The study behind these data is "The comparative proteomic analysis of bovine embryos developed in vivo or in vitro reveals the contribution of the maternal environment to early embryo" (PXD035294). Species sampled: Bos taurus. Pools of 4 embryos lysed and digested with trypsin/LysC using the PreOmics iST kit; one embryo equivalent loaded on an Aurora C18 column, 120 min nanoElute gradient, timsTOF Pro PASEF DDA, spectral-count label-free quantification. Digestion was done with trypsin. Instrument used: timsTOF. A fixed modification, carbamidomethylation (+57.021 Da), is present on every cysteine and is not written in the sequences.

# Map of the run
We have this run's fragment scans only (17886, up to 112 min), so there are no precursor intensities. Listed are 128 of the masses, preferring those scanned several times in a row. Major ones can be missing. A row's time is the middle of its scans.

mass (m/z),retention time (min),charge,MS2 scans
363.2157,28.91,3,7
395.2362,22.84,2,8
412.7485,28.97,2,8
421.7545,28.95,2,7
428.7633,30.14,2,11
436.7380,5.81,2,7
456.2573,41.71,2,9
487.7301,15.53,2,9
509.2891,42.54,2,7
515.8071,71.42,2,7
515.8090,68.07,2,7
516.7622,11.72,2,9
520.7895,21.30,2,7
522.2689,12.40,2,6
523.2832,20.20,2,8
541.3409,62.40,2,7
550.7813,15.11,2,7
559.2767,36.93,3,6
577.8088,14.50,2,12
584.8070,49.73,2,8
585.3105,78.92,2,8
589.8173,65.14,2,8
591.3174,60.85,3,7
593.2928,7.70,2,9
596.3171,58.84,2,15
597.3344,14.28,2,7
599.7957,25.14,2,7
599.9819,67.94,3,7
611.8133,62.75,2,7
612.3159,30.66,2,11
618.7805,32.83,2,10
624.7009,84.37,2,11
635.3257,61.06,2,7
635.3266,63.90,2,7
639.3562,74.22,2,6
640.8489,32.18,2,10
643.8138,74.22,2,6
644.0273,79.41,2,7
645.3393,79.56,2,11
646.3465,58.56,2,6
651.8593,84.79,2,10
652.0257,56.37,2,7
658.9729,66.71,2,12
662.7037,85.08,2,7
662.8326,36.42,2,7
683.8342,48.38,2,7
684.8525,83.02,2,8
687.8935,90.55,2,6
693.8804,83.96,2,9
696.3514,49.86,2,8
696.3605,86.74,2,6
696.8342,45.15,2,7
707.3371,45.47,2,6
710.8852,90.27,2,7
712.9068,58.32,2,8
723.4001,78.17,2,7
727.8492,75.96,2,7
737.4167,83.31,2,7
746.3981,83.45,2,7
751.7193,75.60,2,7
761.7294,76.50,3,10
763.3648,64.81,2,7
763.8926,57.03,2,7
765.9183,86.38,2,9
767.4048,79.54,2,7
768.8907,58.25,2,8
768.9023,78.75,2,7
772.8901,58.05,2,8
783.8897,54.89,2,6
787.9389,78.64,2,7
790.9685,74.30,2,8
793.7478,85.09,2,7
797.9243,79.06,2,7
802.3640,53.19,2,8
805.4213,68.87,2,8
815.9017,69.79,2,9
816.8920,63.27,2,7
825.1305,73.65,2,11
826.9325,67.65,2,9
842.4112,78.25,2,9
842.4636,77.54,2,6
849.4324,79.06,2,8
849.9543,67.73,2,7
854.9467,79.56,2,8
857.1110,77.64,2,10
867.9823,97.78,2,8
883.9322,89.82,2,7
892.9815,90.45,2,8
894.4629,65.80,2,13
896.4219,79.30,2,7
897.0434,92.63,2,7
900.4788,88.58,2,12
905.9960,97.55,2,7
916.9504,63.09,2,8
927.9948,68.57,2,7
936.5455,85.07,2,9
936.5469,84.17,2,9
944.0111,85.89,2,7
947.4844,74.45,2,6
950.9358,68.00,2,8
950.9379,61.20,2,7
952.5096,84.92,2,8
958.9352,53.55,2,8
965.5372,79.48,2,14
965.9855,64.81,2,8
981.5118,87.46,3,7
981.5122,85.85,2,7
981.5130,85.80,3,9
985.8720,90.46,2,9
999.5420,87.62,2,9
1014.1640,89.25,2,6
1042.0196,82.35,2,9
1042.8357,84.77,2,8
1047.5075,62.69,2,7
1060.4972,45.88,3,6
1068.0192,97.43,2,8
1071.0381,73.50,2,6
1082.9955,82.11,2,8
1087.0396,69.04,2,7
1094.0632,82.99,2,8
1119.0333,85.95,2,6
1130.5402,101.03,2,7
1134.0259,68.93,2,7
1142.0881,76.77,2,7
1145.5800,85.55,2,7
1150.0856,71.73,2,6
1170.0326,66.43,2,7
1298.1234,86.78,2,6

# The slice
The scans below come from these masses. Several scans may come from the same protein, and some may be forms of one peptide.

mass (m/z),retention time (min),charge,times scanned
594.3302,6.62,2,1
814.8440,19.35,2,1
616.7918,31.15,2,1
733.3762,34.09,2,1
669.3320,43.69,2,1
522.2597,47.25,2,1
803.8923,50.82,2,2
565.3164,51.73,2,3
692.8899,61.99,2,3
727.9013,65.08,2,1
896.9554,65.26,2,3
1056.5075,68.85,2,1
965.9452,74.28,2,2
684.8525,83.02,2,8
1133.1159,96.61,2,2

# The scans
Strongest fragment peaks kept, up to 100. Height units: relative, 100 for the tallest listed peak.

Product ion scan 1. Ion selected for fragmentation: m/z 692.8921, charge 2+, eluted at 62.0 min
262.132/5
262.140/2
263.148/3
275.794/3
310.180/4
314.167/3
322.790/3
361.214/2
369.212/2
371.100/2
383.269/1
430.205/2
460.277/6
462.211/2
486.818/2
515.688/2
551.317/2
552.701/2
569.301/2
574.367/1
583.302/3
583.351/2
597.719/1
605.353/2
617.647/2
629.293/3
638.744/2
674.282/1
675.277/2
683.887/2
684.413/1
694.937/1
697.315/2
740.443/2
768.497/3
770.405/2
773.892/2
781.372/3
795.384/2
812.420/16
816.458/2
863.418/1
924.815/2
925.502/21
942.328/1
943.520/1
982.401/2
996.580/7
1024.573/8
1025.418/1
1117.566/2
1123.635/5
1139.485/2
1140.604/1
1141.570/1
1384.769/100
ID: (+42.01)-SLALRNDLVVDK
Posterior probability: 0.99
Protein: Centrin-3 (CETN3, F1N547)
Annotated peaks: y(2)+ at 262.140, y(4)+ at 460.277, b(3)+ at 314.167, b(5)+ at 583.351, b(7)+ at 812.420, b(8)+ at 925.502, b(9)+ at 1024.573, b(10)+ at 1123.635, b(7)-NH3+ at 795.384, a(9)+ at 996.580, prec-H2O++ at 683.887, prec+ at 1384.769

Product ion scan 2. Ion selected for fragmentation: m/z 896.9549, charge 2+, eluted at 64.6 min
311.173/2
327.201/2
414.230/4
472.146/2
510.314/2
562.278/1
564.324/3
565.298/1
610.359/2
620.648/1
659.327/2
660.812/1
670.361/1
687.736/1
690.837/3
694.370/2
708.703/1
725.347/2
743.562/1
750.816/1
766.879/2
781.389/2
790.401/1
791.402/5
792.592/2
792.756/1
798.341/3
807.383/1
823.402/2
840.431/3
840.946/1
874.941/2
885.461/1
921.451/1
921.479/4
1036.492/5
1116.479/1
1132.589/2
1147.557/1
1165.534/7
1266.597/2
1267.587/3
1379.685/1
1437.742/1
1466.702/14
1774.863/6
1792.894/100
ID: NVISLTEDVEEFRNK
Posterior probability: 0.99
Protein: Integrin beta (ITGB4, E1B864)
Annotated peaks: y(4)+ at 564.324, y(7)+ at 921.479, y(8)+ at 1036.492, y(9)+ at 1165.534, y(10)+ at 1266.597, y(11)+ at 1379.685, y(12)+ at 1466.702, y(13)++ at 790.401, b(3)+ at 327.201, b(4)+ at 414.230, b(13)++ at 766.879, y(9)-H2O+ at 1147.557, y(12)-NH3++ at 725.347, y(13)-H2O++ at 781.389, b(6)-H2O+ at 610.359, prec+ at 1792.894

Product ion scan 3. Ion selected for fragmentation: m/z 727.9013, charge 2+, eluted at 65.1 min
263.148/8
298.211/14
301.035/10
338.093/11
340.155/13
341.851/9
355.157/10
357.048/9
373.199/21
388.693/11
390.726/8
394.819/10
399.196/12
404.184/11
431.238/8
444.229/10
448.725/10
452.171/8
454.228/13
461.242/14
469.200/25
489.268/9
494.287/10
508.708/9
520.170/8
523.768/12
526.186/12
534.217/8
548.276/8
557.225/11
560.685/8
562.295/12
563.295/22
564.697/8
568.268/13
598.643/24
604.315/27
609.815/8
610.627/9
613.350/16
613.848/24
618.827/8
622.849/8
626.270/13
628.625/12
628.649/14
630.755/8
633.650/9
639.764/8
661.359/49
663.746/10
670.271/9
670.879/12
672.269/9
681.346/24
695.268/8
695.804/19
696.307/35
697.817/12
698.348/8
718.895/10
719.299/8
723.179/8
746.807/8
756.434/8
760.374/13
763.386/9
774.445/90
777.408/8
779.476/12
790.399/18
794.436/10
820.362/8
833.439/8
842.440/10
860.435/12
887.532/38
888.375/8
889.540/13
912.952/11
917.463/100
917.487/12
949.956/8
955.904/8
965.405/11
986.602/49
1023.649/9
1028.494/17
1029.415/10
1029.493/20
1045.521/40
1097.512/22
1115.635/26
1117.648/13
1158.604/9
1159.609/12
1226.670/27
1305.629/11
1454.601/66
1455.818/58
ID: NPQEVLIVTWQK
Posterior probability: 0.99
Protein: CD200 molecule (CD200, F6RWN3)
Annotated peaks: y(3)+ at 461.242, y(4)+ at 562.295, y(5)+ at 661.359, y(6)+ at 774.445, y(7)+ at 887.532, y(8)+ at 986.602, y(9)+ at 1115.635, y(11)++ at 670.879, b(3)+ at 340.155, b(4)+ at 469.200, b(5)+ at 568.268, b(6)+ at 681.346, b(7)+ at 794.436, y(3)-NH3+ at 444.229, y(6)-H2O+ at 756.434, y(10)-NH3+ at 1226.670, y(10)-H2O++ at 613.350, y(10)-NH3++ at 613.848, b(4)-NH3+ at 452.171, b(7)-NH3+ at 777.408, prec-H2O++ at 718.895, internal PQE at 355.157, internal PQEV at 454.228

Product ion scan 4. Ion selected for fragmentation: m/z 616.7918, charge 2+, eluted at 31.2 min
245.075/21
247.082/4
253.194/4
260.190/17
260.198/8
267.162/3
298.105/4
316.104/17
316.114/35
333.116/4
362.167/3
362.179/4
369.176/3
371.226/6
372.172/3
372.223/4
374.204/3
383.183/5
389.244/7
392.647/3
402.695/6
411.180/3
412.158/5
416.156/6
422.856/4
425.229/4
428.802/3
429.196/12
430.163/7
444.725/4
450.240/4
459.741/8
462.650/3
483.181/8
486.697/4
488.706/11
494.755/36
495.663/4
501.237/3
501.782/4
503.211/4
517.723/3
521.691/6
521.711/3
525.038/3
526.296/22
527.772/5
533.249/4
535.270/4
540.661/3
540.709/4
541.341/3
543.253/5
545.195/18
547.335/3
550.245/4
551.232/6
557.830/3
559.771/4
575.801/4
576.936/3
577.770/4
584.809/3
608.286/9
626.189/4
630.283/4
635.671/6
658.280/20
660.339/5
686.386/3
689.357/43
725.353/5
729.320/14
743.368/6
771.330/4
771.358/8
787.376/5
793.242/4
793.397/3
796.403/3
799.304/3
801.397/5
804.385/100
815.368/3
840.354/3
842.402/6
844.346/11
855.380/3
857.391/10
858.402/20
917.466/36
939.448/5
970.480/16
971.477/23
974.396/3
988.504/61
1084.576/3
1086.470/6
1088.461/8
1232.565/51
ID: DEAIDYHELK
Posterior probability: 0.99
Protein: Centrin-3 (CETN3, F1N547)
Annotated peaks: y(2)+ at 260.198, y(3)+ at 389.244, y(4)+ at 526.296, y(5)+ at 689.357, y(6)+ at 804.385, y(6)++ at 402.695, y(7)+ at 917.466, y(8)+ at 988.504, y(8)++ at 494.755, b(2)+ at 245.075, b(3)+ at 316.114, b(4)+ at 429.196, b(7)+ at 844.346, b(9)+ at 1086.470, y(3)-H2O+ at 371.226, y(7)-H2O++ at 450.240, y(8)-H2O+ at 970.480, y(8)-NH3+ at 971.477, b(3)-H2O+ at 298.105, b(4)-H2O+ at 411.180, prec-NH3++ at 608.286, prec+ at 1232.565, internal DYH at 416.156, internal YHEL at 543.253, internal DYHE at 545.195

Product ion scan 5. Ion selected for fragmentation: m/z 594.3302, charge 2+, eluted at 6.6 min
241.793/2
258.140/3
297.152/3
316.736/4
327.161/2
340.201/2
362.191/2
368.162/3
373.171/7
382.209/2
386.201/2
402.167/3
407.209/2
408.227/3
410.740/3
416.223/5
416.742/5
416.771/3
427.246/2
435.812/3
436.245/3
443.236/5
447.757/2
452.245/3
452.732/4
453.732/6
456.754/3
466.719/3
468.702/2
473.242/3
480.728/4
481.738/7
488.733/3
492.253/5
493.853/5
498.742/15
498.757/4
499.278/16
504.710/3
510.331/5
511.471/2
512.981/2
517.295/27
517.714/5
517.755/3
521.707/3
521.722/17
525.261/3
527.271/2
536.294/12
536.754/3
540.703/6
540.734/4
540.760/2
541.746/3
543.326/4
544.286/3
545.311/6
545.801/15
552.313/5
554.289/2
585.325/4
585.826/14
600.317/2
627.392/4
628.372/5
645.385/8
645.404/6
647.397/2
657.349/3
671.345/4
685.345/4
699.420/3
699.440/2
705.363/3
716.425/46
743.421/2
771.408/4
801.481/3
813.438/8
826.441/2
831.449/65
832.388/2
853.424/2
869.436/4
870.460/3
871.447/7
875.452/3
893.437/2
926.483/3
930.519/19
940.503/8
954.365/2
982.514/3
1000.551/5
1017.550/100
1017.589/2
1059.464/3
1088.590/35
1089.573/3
ID: VASVDAKPTATK
Posterior probability: 0.99
Protein: Histone H1.1 (H1-1, G3N131)
Annotated peaks: y(5)+ at 517.295, y(6)+ at 645.385, y(7)+ at 716.425, y(8)+ at 831.449, y(9)+ at 930.519, y(10)+ at 1017.550, y(11)+ at 1088.590, b(3)+ at 258.140, b(10)+ at 940.503, y(8)-H2O+ at 813.438, y(9)-H2O++ at 456.754, b(6)-H2O+ at 525.261, prec-H2O++ at 585.325, internal ASVD at 373.171

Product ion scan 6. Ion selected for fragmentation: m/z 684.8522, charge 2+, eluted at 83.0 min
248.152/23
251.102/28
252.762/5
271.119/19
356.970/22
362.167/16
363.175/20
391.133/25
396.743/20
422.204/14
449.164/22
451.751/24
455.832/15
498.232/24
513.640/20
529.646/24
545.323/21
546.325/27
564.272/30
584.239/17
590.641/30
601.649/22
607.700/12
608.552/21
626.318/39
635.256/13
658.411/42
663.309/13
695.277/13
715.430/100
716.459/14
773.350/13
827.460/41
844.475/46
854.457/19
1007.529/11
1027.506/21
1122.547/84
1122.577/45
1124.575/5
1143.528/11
ID: VFDYEGLGDLLK
Posterior probability: 0.99
Protein: Dedicator of cytokinesis 5 (DOCK5, A0A3Q1MC59)
Annotated peaks: y(5)+ at 545.323, y(6)+ at 658.411, y(7)+ at 715.430, y(8)+ at 844.475, y(9)+ at 1007.529, y(10)+ at 1122.577, b(3)+ at 362.167, y(8)-NH3+ at 827.460, y(11)-H2O++ at 626.318

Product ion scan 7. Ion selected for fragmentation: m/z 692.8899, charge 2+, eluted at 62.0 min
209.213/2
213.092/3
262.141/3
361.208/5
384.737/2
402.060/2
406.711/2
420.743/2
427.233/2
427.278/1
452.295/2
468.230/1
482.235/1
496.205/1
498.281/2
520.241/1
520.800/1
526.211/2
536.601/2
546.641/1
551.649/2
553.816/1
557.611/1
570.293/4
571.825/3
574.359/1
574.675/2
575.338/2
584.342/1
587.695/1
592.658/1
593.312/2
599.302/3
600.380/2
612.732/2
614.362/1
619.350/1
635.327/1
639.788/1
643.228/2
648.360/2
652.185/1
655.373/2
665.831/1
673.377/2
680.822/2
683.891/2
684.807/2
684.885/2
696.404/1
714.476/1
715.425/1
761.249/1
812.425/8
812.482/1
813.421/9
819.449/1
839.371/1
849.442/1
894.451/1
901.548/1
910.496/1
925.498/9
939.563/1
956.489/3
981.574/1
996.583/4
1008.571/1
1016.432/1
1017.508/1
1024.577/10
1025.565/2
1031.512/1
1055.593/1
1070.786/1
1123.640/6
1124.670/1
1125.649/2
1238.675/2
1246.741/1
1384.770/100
Same precursor as scan 1 and at about the same time. Shared peaks include that scan's b(7)+, b(8)+, b(9)+, b(10)+ and y(2)+.
ID: (+42.01)-SLALRNDLVVDK
Posterior probability: 0.99
Protein: Centrin-3 (CETN3, F1N547)
Annotated peaks: y(2)+ at 262.141, y(3)+ at 361.208, y(10)++ at 571.825, b(7)+ at 812.425, b(7)++ at 406.711, b(8)+ at 925.498, b(9)+ at 1024.577, b(10)+ at 1123.640, b(11)+ at 1238.675, b(10)-NH3++ at 553.816, a(9)+ at 996.583, prec-H2O++ at 683.891, prec+ at 1384.770

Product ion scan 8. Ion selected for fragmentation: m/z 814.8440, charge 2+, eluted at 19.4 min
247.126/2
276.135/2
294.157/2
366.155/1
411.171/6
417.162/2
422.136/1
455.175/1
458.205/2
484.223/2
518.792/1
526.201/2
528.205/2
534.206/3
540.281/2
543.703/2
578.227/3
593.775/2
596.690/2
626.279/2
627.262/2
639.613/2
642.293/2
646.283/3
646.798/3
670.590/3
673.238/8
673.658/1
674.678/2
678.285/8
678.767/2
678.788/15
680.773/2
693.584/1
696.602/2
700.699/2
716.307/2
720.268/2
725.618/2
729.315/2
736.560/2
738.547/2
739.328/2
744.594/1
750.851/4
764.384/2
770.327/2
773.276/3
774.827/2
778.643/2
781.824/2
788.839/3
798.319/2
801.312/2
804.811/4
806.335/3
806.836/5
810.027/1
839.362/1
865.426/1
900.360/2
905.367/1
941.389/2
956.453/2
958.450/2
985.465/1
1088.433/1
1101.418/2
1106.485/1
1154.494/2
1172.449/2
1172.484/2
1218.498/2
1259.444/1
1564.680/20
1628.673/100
ID: SWHDM(+15.99)QVSNAYM(+15.99)K
Posterior probability: 0.90
Protein: TPD52 like 2 (TPD52L2, A0AAA9S8Y0)
Annotated peaks: y(5)+ at 642.293, y(6)+ at 729.315, y(8)+ at 956.453, y(10)+ at 1218.498, y(11)++ at 678.285, b(3)+ at 411.171, b(4)+ at 526.201, b(5)+ at 673.238, b(6)+ at 801.312, b(7)+ at 900.360, b(9)+ at 1101.418, b(10)+ at 1172.484, y(2)-H2O+ at 276.135, y(7)-CH4SO+ at 764.384, y(11)-CH4SO++ at 646.283, b(10)-NH3++ at 578.227, prec-NH3++ at 806.335, prec+ at 1628.673, prec-NH3++ 13C at 806.836

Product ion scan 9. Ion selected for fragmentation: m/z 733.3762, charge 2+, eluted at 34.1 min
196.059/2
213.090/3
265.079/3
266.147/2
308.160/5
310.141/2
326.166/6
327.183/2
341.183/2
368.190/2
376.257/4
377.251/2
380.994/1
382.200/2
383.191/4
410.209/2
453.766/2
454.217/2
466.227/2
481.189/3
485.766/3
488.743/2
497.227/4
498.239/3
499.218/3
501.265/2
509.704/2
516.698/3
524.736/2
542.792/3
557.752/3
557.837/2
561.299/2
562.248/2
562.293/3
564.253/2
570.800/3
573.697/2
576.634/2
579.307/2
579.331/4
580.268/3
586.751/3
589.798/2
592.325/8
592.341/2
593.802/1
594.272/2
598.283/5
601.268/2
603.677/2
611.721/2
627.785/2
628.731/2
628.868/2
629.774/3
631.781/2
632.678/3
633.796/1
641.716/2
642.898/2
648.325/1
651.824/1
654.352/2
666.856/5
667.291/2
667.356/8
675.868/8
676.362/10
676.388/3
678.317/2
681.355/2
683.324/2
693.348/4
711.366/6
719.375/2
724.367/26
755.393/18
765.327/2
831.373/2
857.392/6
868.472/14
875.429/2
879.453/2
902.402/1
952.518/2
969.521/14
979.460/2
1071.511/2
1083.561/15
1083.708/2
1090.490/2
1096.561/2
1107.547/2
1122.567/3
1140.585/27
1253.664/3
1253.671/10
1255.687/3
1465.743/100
ID: DPLGNTIYSETKK
Posterior probability: 0.99
Protein: Transmembrane emp24 protein transport domain containing 3 (TMED3, A2VDW4)
Annotated peaks: y(3)+ at 376.257, y(5)+ at 592.325, y(6)+ at 755.393, y(7)+ at 868.472, y(8)+ at 969.521, y(9)+ at 1083.561, y(10)+ at 1140.585, y(10)++ at 570.800, y(11)+ at 1253.671, y(12)++ at 675.868, b(2)+ at 213.090, b(3)+ at 326.166, b(4)+ at 383.191, b(5)+ at 497.227, b(6)+ at 598.283, b(7)+ at 711.366, b(10)+ at 1090.490, y(10)-H2O+ at 1122.567, y(10)-NH3++ at 562.293, y(12)-H2O++ at 666.856, y(12)-NH3++ at 667.356, b(3)-H2O+ at 308.160, b(6)-H2O+ at 580.268, b(7)-H2O+ at 693.348, b(8)-NH3+ at 857.392, b(12)-NH3++ at 651.824, prec-H2O++ at 724.367, prec+ at 1465.743, internal YSET at 481.189

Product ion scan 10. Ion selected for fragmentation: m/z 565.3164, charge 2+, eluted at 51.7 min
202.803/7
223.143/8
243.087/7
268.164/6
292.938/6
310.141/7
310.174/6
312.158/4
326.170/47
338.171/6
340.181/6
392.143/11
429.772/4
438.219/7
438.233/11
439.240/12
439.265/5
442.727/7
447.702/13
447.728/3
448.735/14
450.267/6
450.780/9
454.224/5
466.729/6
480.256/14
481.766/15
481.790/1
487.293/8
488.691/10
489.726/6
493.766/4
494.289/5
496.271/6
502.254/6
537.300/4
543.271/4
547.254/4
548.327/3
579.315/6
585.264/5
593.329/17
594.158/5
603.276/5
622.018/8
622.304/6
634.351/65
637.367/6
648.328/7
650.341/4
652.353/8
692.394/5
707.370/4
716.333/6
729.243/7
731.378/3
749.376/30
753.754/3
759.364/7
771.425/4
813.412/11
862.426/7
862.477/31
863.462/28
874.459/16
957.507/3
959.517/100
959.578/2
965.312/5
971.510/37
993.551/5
ID: DPLAVDKIMK
Posterior probability: 0.30
Protein: Protein S100-A10 (S100A10, P60902), if the peptide is right
Annotated peaks: y(5)+ at 634.351, b(3)+ at 326.170, b(5)+ at 496.271, y(8)-H2O++ at 450.267

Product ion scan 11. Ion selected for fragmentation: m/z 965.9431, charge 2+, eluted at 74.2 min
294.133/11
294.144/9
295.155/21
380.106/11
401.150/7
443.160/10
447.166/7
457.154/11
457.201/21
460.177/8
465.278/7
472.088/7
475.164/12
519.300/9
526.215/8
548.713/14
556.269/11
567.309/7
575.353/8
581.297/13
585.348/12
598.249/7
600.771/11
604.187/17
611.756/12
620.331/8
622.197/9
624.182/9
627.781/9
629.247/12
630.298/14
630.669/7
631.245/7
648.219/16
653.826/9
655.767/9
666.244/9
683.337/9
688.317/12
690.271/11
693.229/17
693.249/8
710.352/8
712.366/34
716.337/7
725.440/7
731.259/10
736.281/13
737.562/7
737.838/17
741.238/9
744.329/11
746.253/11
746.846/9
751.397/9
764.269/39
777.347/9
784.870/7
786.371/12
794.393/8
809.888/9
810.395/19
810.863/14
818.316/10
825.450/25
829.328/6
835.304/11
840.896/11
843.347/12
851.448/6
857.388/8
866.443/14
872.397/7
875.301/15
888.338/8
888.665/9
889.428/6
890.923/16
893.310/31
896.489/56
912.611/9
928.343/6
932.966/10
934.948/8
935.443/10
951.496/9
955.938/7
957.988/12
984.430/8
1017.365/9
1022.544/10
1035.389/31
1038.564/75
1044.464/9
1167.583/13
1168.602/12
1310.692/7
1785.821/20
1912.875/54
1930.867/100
ID: SEEEM(+15.99)AAEAAALRVYFQ
Posterior probability: 0.99
Protein: Bis(5'-adenosyl)-triphosphatase (FHIT, Q1KZG4)
Annotated peaks: y(2)+ at 294.144, y(3)+ at 457.201, y(4)+ at 556.269, y(5)+ at 712.366, y(6)+ at 825.450, y(7)+ at 896.489, y(9)+ at 1038.564, y(10)+ at 1167.583, b(4)+ at 475.164, b(5)+ at 622.197, b(6)+ at 693.229, b(7)+ at 764.269, b(8)+ at 893.310, b(10)+ at 1035.389, b(13)++ at 688.317, b(14)++ at 737.838, y(14)-NH3++ at 784.870, b(4)-H2O+ at 457.154, b(5)-H2O+ at 604.187, b(7)-H2O+ at 746.253, b(8)-H2O+ at 875.301, b(10)-H2O+ at 1017.365, b(15)-NH3++ at 810.863, a(4)+ at 447.166, prec+ at 1930.867

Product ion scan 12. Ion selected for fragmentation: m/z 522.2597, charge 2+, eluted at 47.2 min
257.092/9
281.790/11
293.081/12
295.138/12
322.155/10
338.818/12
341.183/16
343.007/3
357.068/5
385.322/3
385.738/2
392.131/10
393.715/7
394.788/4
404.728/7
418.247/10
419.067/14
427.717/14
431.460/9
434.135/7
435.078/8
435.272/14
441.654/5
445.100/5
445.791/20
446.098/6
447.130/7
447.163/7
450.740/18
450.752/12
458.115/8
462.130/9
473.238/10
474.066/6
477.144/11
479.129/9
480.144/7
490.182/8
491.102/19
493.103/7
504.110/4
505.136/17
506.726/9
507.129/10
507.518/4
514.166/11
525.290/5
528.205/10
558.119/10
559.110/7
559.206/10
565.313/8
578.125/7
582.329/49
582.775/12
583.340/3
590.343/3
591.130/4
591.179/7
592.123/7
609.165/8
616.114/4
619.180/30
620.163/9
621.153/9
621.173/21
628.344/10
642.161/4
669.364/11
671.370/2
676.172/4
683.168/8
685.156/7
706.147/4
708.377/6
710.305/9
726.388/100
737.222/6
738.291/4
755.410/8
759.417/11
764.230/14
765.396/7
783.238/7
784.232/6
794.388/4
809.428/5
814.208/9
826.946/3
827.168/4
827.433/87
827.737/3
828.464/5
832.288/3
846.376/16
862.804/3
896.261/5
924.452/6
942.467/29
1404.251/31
ID: TDTGSFFIR
Posterior probability: 0.99
Protein: Integrin beta (ITGB4, E1B864)
Annotated peaks: y(3)+ at 435.272, y(4)+ at 582.329, y(5)+ at 669.364, y(6)+ at 726.388, y(7)+ at 827.433, y(8)+ at 942.467, y(3)-NH3+ at 418.247, y(4)-NH3+ at 565.313, y(6)-H2O+ at 708.377, y(7)-H2O+ at 809.428, y(8)-H2O+ at 924.452, b(7)-H2O+ at 738.291

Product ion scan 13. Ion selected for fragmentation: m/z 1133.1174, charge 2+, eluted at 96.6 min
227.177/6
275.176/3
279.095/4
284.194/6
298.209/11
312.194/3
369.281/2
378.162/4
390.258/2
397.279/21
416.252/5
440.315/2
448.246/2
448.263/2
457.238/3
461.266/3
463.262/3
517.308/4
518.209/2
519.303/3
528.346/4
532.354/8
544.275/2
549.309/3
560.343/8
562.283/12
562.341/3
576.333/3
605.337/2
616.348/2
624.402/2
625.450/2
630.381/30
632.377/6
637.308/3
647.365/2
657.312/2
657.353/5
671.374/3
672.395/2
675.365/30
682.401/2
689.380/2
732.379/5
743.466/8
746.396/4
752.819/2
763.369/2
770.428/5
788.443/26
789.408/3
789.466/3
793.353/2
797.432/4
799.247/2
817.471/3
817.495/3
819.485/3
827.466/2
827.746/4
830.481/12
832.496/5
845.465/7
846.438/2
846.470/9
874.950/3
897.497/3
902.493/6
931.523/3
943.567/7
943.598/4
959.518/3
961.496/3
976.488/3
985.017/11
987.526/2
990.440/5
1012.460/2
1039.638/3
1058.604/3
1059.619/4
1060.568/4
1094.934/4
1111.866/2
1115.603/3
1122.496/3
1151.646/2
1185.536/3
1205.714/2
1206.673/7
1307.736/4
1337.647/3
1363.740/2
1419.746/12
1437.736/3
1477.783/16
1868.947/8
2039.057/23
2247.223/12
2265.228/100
ID: IIAVYDLGGGTFDISILEIQK
Posterior probability: 0.99
Protein: Stress-70 protein, mitochondrial (HSPA9, Q3ZCH0)
Annotated peaks: y(2)+ at 275.176, y(4)+ at 517.308, y(5)+ at 630.381, y(6)+ at 743.466, y(8)+ at 943.598, y(9)+ at 1058.604, y(12)+ at 1363.740, y(14)+ at 1477.783, y(17)+ at 1868.947, y(19)+ at 2039.057, b(2)+ at 227.177, b(3)+ at 298.209, b(4)+ at 397.279, b(5)+ at 560.343, b(6)+ at 675.365, b(7)+ at 788.443, b(8)+ at 845.465, b(9)+ at 902.493, b(10)+ at 959.518, b(11)+ at 1060.568, b(6)-H2O+ at 657.353, b(8)-H2O+ at 827.466, a(10)+ at 931.523, prec+ at 2265.228, internal IAV at 284.194, internal VYD at 378.162

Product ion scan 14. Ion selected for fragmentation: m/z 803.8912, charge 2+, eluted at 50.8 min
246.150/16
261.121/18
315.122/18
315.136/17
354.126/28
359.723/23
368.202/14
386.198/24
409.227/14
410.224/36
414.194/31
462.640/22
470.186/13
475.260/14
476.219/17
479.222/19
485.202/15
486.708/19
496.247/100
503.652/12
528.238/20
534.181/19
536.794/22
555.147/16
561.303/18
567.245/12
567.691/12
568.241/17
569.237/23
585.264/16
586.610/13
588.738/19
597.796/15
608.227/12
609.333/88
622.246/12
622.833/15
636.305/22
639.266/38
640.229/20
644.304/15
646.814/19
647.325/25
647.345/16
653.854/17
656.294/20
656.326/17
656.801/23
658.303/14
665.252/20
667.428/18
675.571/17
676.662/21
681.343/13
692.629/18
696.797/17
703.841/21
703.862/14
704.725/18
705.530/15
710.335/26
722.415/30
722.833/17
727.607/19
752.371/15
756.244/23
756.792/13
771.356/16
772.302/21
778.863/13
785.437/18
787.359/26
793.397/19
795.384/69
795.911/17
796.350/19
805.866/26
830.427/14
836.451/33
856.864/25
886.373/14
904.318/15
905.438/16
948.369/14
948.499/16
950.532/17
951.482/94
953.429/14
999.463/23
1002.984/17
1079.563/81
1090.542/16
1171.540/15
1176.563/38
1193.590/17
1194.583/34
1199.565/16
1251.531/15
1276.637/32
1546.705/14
ID: AENVNQDNLLSYAR
Posterior probability: 0.99
Protein: [F-actin]-monooxygenase MICAL2 (MICAL2, F1MF74)
Annotated peaks: y(3)+ at 409.227, y(4)+ at 496.247, y(5)+ at 609.333, y(6)+ at 722.415, y(7)+ at 836.451, y(8)+ at 951.482, y(9)+ at 1079.563, y(10)+ at 1193.590, y(12)++ at 703.862, b(3)+ at 315.136, b(4)+ at 414.194, b(5)+ at 528.238, b(6)+ at 656.294, y(4)-NH3+ at 479.222, y(7)-NH3++ at 410.224, y(10)-NH3+ at 1176.563, b(6)-NH3+ at 639.266, prec-NH3++ at 795.384

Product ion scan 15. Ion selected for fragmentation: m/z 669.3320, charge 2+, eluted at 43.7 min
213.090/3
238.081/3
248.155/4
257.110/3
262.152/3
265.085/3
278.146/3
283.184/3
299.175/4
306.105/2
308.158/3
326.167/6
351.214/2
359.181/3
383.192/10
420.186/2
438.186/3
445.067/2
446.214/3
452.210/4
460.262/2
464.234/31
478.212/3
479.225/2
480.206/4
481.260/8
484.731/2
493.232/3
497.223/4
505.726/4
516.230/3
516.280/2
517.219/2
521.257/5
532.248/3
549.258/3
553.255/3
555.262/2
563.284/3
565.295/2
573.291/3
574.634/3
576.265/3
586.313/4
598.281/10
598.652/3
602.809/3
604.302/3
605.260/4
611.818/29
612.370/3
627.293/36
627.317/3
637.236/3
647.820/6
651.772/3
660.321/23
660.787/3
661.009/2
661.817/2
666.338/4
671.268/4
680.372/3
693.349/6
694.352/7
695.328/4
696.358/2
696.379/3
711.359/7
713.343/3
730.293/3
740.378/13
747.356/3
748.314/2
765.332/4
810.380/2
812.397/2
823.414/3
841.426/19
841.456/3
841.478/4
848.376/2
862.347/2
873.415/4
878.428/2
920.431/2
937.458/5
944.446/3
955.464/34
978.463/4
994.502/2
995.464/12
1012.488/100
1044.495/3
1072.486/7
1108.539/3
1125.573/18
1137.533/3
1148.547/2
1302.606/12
Against scan 9, the neutral mass is about 128.09 Da lighter. Recurring here: that scan's b(2)+, b(3)+, b(4)+, b(5)+, b(6)+ and b(7)+. Shifted by that mass: that scan's y(5)+ to 464.234 (y(4)+ here), y(6)+ to 627.293 (y(5)+ here), y(7)+ to 740.378 (y(6)+ here), y(8)+ to 841.426 (y(7)+ here), y(9)+ to 955.464 (y(8)+ here).
ID: DPLGNTIYSETK
Posterior probability: 0.99
Protein: Transmembrane emp24 protein transport domain containing 3 (TMED3, A2VDW4)
Annotated peaks: y(2)+ at 248.155, y(4)+ at 464.234, y(5)+ at 627.293, y(6)+ at 740.378, y(7)+ at 841.426, y(8)+ at 955.464, y(9)+ at 1012.488, y(10)+ at 1125.573, y(10)++ at 563.284, y(11)++ at 611.818, b(2)+ at 213.090, b(3)+ at 326.167, b(4)+ at 383.192, b(5)+ at 497.223, b(6)+ at 598.281, b(7)+ at 711.359, y(4)-H2O+ at 446.214, y(7)-H2O+ at 823.414, y(8)-H2O+ at 937.458, y(9)-NH3+ at 995.464, y(10)-NH3+ at 1108.539, y(11)-H2O++ at 602.809, b(3)-H2O+ at 308.158, b(5)-H2O+ at 479.225, b(5)-NH3+ at 480.206, b(7)-H2O+ at 693.349, b(7)-NH3+ at 694.352, b(9)-NH3+ at 944.446, b(10)-H2O+ at 1072.486, prec-H2O++ at 660.321

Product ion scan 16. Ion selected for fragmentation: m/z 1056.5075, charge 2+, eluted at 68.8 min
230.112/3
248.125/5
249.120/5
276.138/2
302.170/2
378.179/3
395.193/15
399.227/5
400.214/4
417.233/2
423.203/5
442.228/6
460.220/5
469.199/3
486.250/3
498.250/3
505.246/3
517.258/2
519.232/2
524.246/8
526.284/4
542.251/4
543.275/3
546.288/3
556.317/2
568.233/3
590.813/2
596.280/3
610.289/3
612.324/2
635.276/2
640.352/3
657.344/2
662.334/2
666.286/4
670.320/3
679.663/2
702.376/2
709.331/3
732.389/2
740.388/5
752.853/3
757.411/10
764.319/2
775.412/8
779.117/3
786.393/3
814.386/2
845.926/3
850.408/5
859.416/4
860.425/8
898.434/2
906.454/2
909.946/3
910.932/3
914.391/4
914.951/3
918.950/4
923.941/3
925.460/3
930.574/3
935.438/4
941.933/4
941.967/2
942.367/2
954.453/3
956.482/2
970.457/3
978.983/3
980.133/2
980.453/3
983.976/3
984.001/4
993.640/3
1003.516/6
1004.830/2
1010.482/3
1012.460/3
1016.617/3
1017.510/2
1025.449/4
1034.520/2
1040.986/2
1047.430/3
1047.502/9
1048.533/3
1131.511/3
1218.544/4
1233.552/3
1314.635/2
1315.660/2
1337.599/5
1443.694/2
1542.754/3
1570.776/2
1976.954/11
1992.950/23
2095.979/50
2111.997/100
ID: TLTTSGTLSTHVDQQFFQT
Posterior probability: 0.99
Protein: Integrin beta (ITGB4, E1B864)
Annotated peaks: y(2)+ at 248.125, y(3)+ at 395.193, y(4)+ at 542.251, y(5)+ at 670.320, y(8)+ at 1012.460, y(11)+ at 1337.599, b(4)+ at 417.233, b(7)+ at 662.334, b(8)+ at 775.412, b(13)+ at 1314.635, b(15)+ at 1570.776, b(16)++ at 859.416, b(18)+ at 1992.950, y(2)-H2O+ at 230.112, y(4)-H2O+ at 524.246, y(9)-H2O+ at 1131.511, y(10)-NH3+ at 1233.552, b(4)-H2O+ at 399.227, b(5)-H2O+ at 486.250, b(6)-H2O+ at 543.275, b(8)-H2O+ at 757.411, b(16)-H2O++ at 850.408, b(17)-H2O++ at 923.941, a(15)+ at 1542.754, prec-H2O++ at 1047.502, prec+ at 2111.997, internal TLS at 302.170

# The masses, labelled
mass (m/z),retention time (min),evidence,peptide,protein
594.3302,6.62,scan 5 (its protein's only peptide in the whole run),VASVDAKPTATK,H1-1 (rests on one peptide)
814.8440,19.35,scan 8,SWHDM(+15.99)QVSNAYM(+15.99)K,TPD52L2
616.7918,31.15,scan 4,DEAIDYHELK,CETN3
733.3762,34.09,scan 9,DPLGNTIYSETKK,TMED3
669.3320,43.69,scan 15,DPLGNTIYSETK,TMED3
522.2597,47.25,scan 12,TDTGSFFIR,ITGB4
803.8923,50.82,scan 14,AENVNQDNLLSYAR,MICAL2
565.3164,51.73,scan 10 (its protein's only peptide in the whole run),DPLAVDKIMK (only a guess),"S100A10, if the peptide is right (rests on one peptide)"
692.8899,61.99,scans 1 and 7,(+42.01)-SLALRNDLVVDK,CETN3
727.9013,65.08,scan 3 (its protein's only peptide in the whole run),NPQEVLIVTWQK,CD200 (rests on one peptide)
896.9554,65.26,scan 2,NVISLTEDVEEFRNK,ITGB4
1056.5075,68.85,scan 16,TLTTSGTLSTHVDQQFFQT,ITGB4
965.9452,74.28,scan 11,SEEEM(+15.99)AAEAAALRVYFQ,FHIT
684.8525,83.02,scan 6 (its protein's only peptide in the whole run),VFDYEGLGDLLK,DOCK5 (rests on one peptide)
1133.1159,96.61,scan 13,IIAVYDLGGGTFDISILEIQK,HSPA9

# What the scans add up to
- Scans 1, 4 and 7: 2 peptides of Centrin-3 (CETN3, F1N547). These scans cover residues 2-13 and 42-51 of its 167 residues.
- Scans 2, 12 and 16: 3 peptides of Integrin beta (ITGB4, E1B864). These scans cover residues 205-219, 393-401 and 1796-1814 of its 1814 residues.
- Scans 9 and 15: 2 peptides of Transmembrane emp24 protein transport domain containing 3 (TMED3, A2VDW4). These scans cover residues 72-84 of its 218 residues.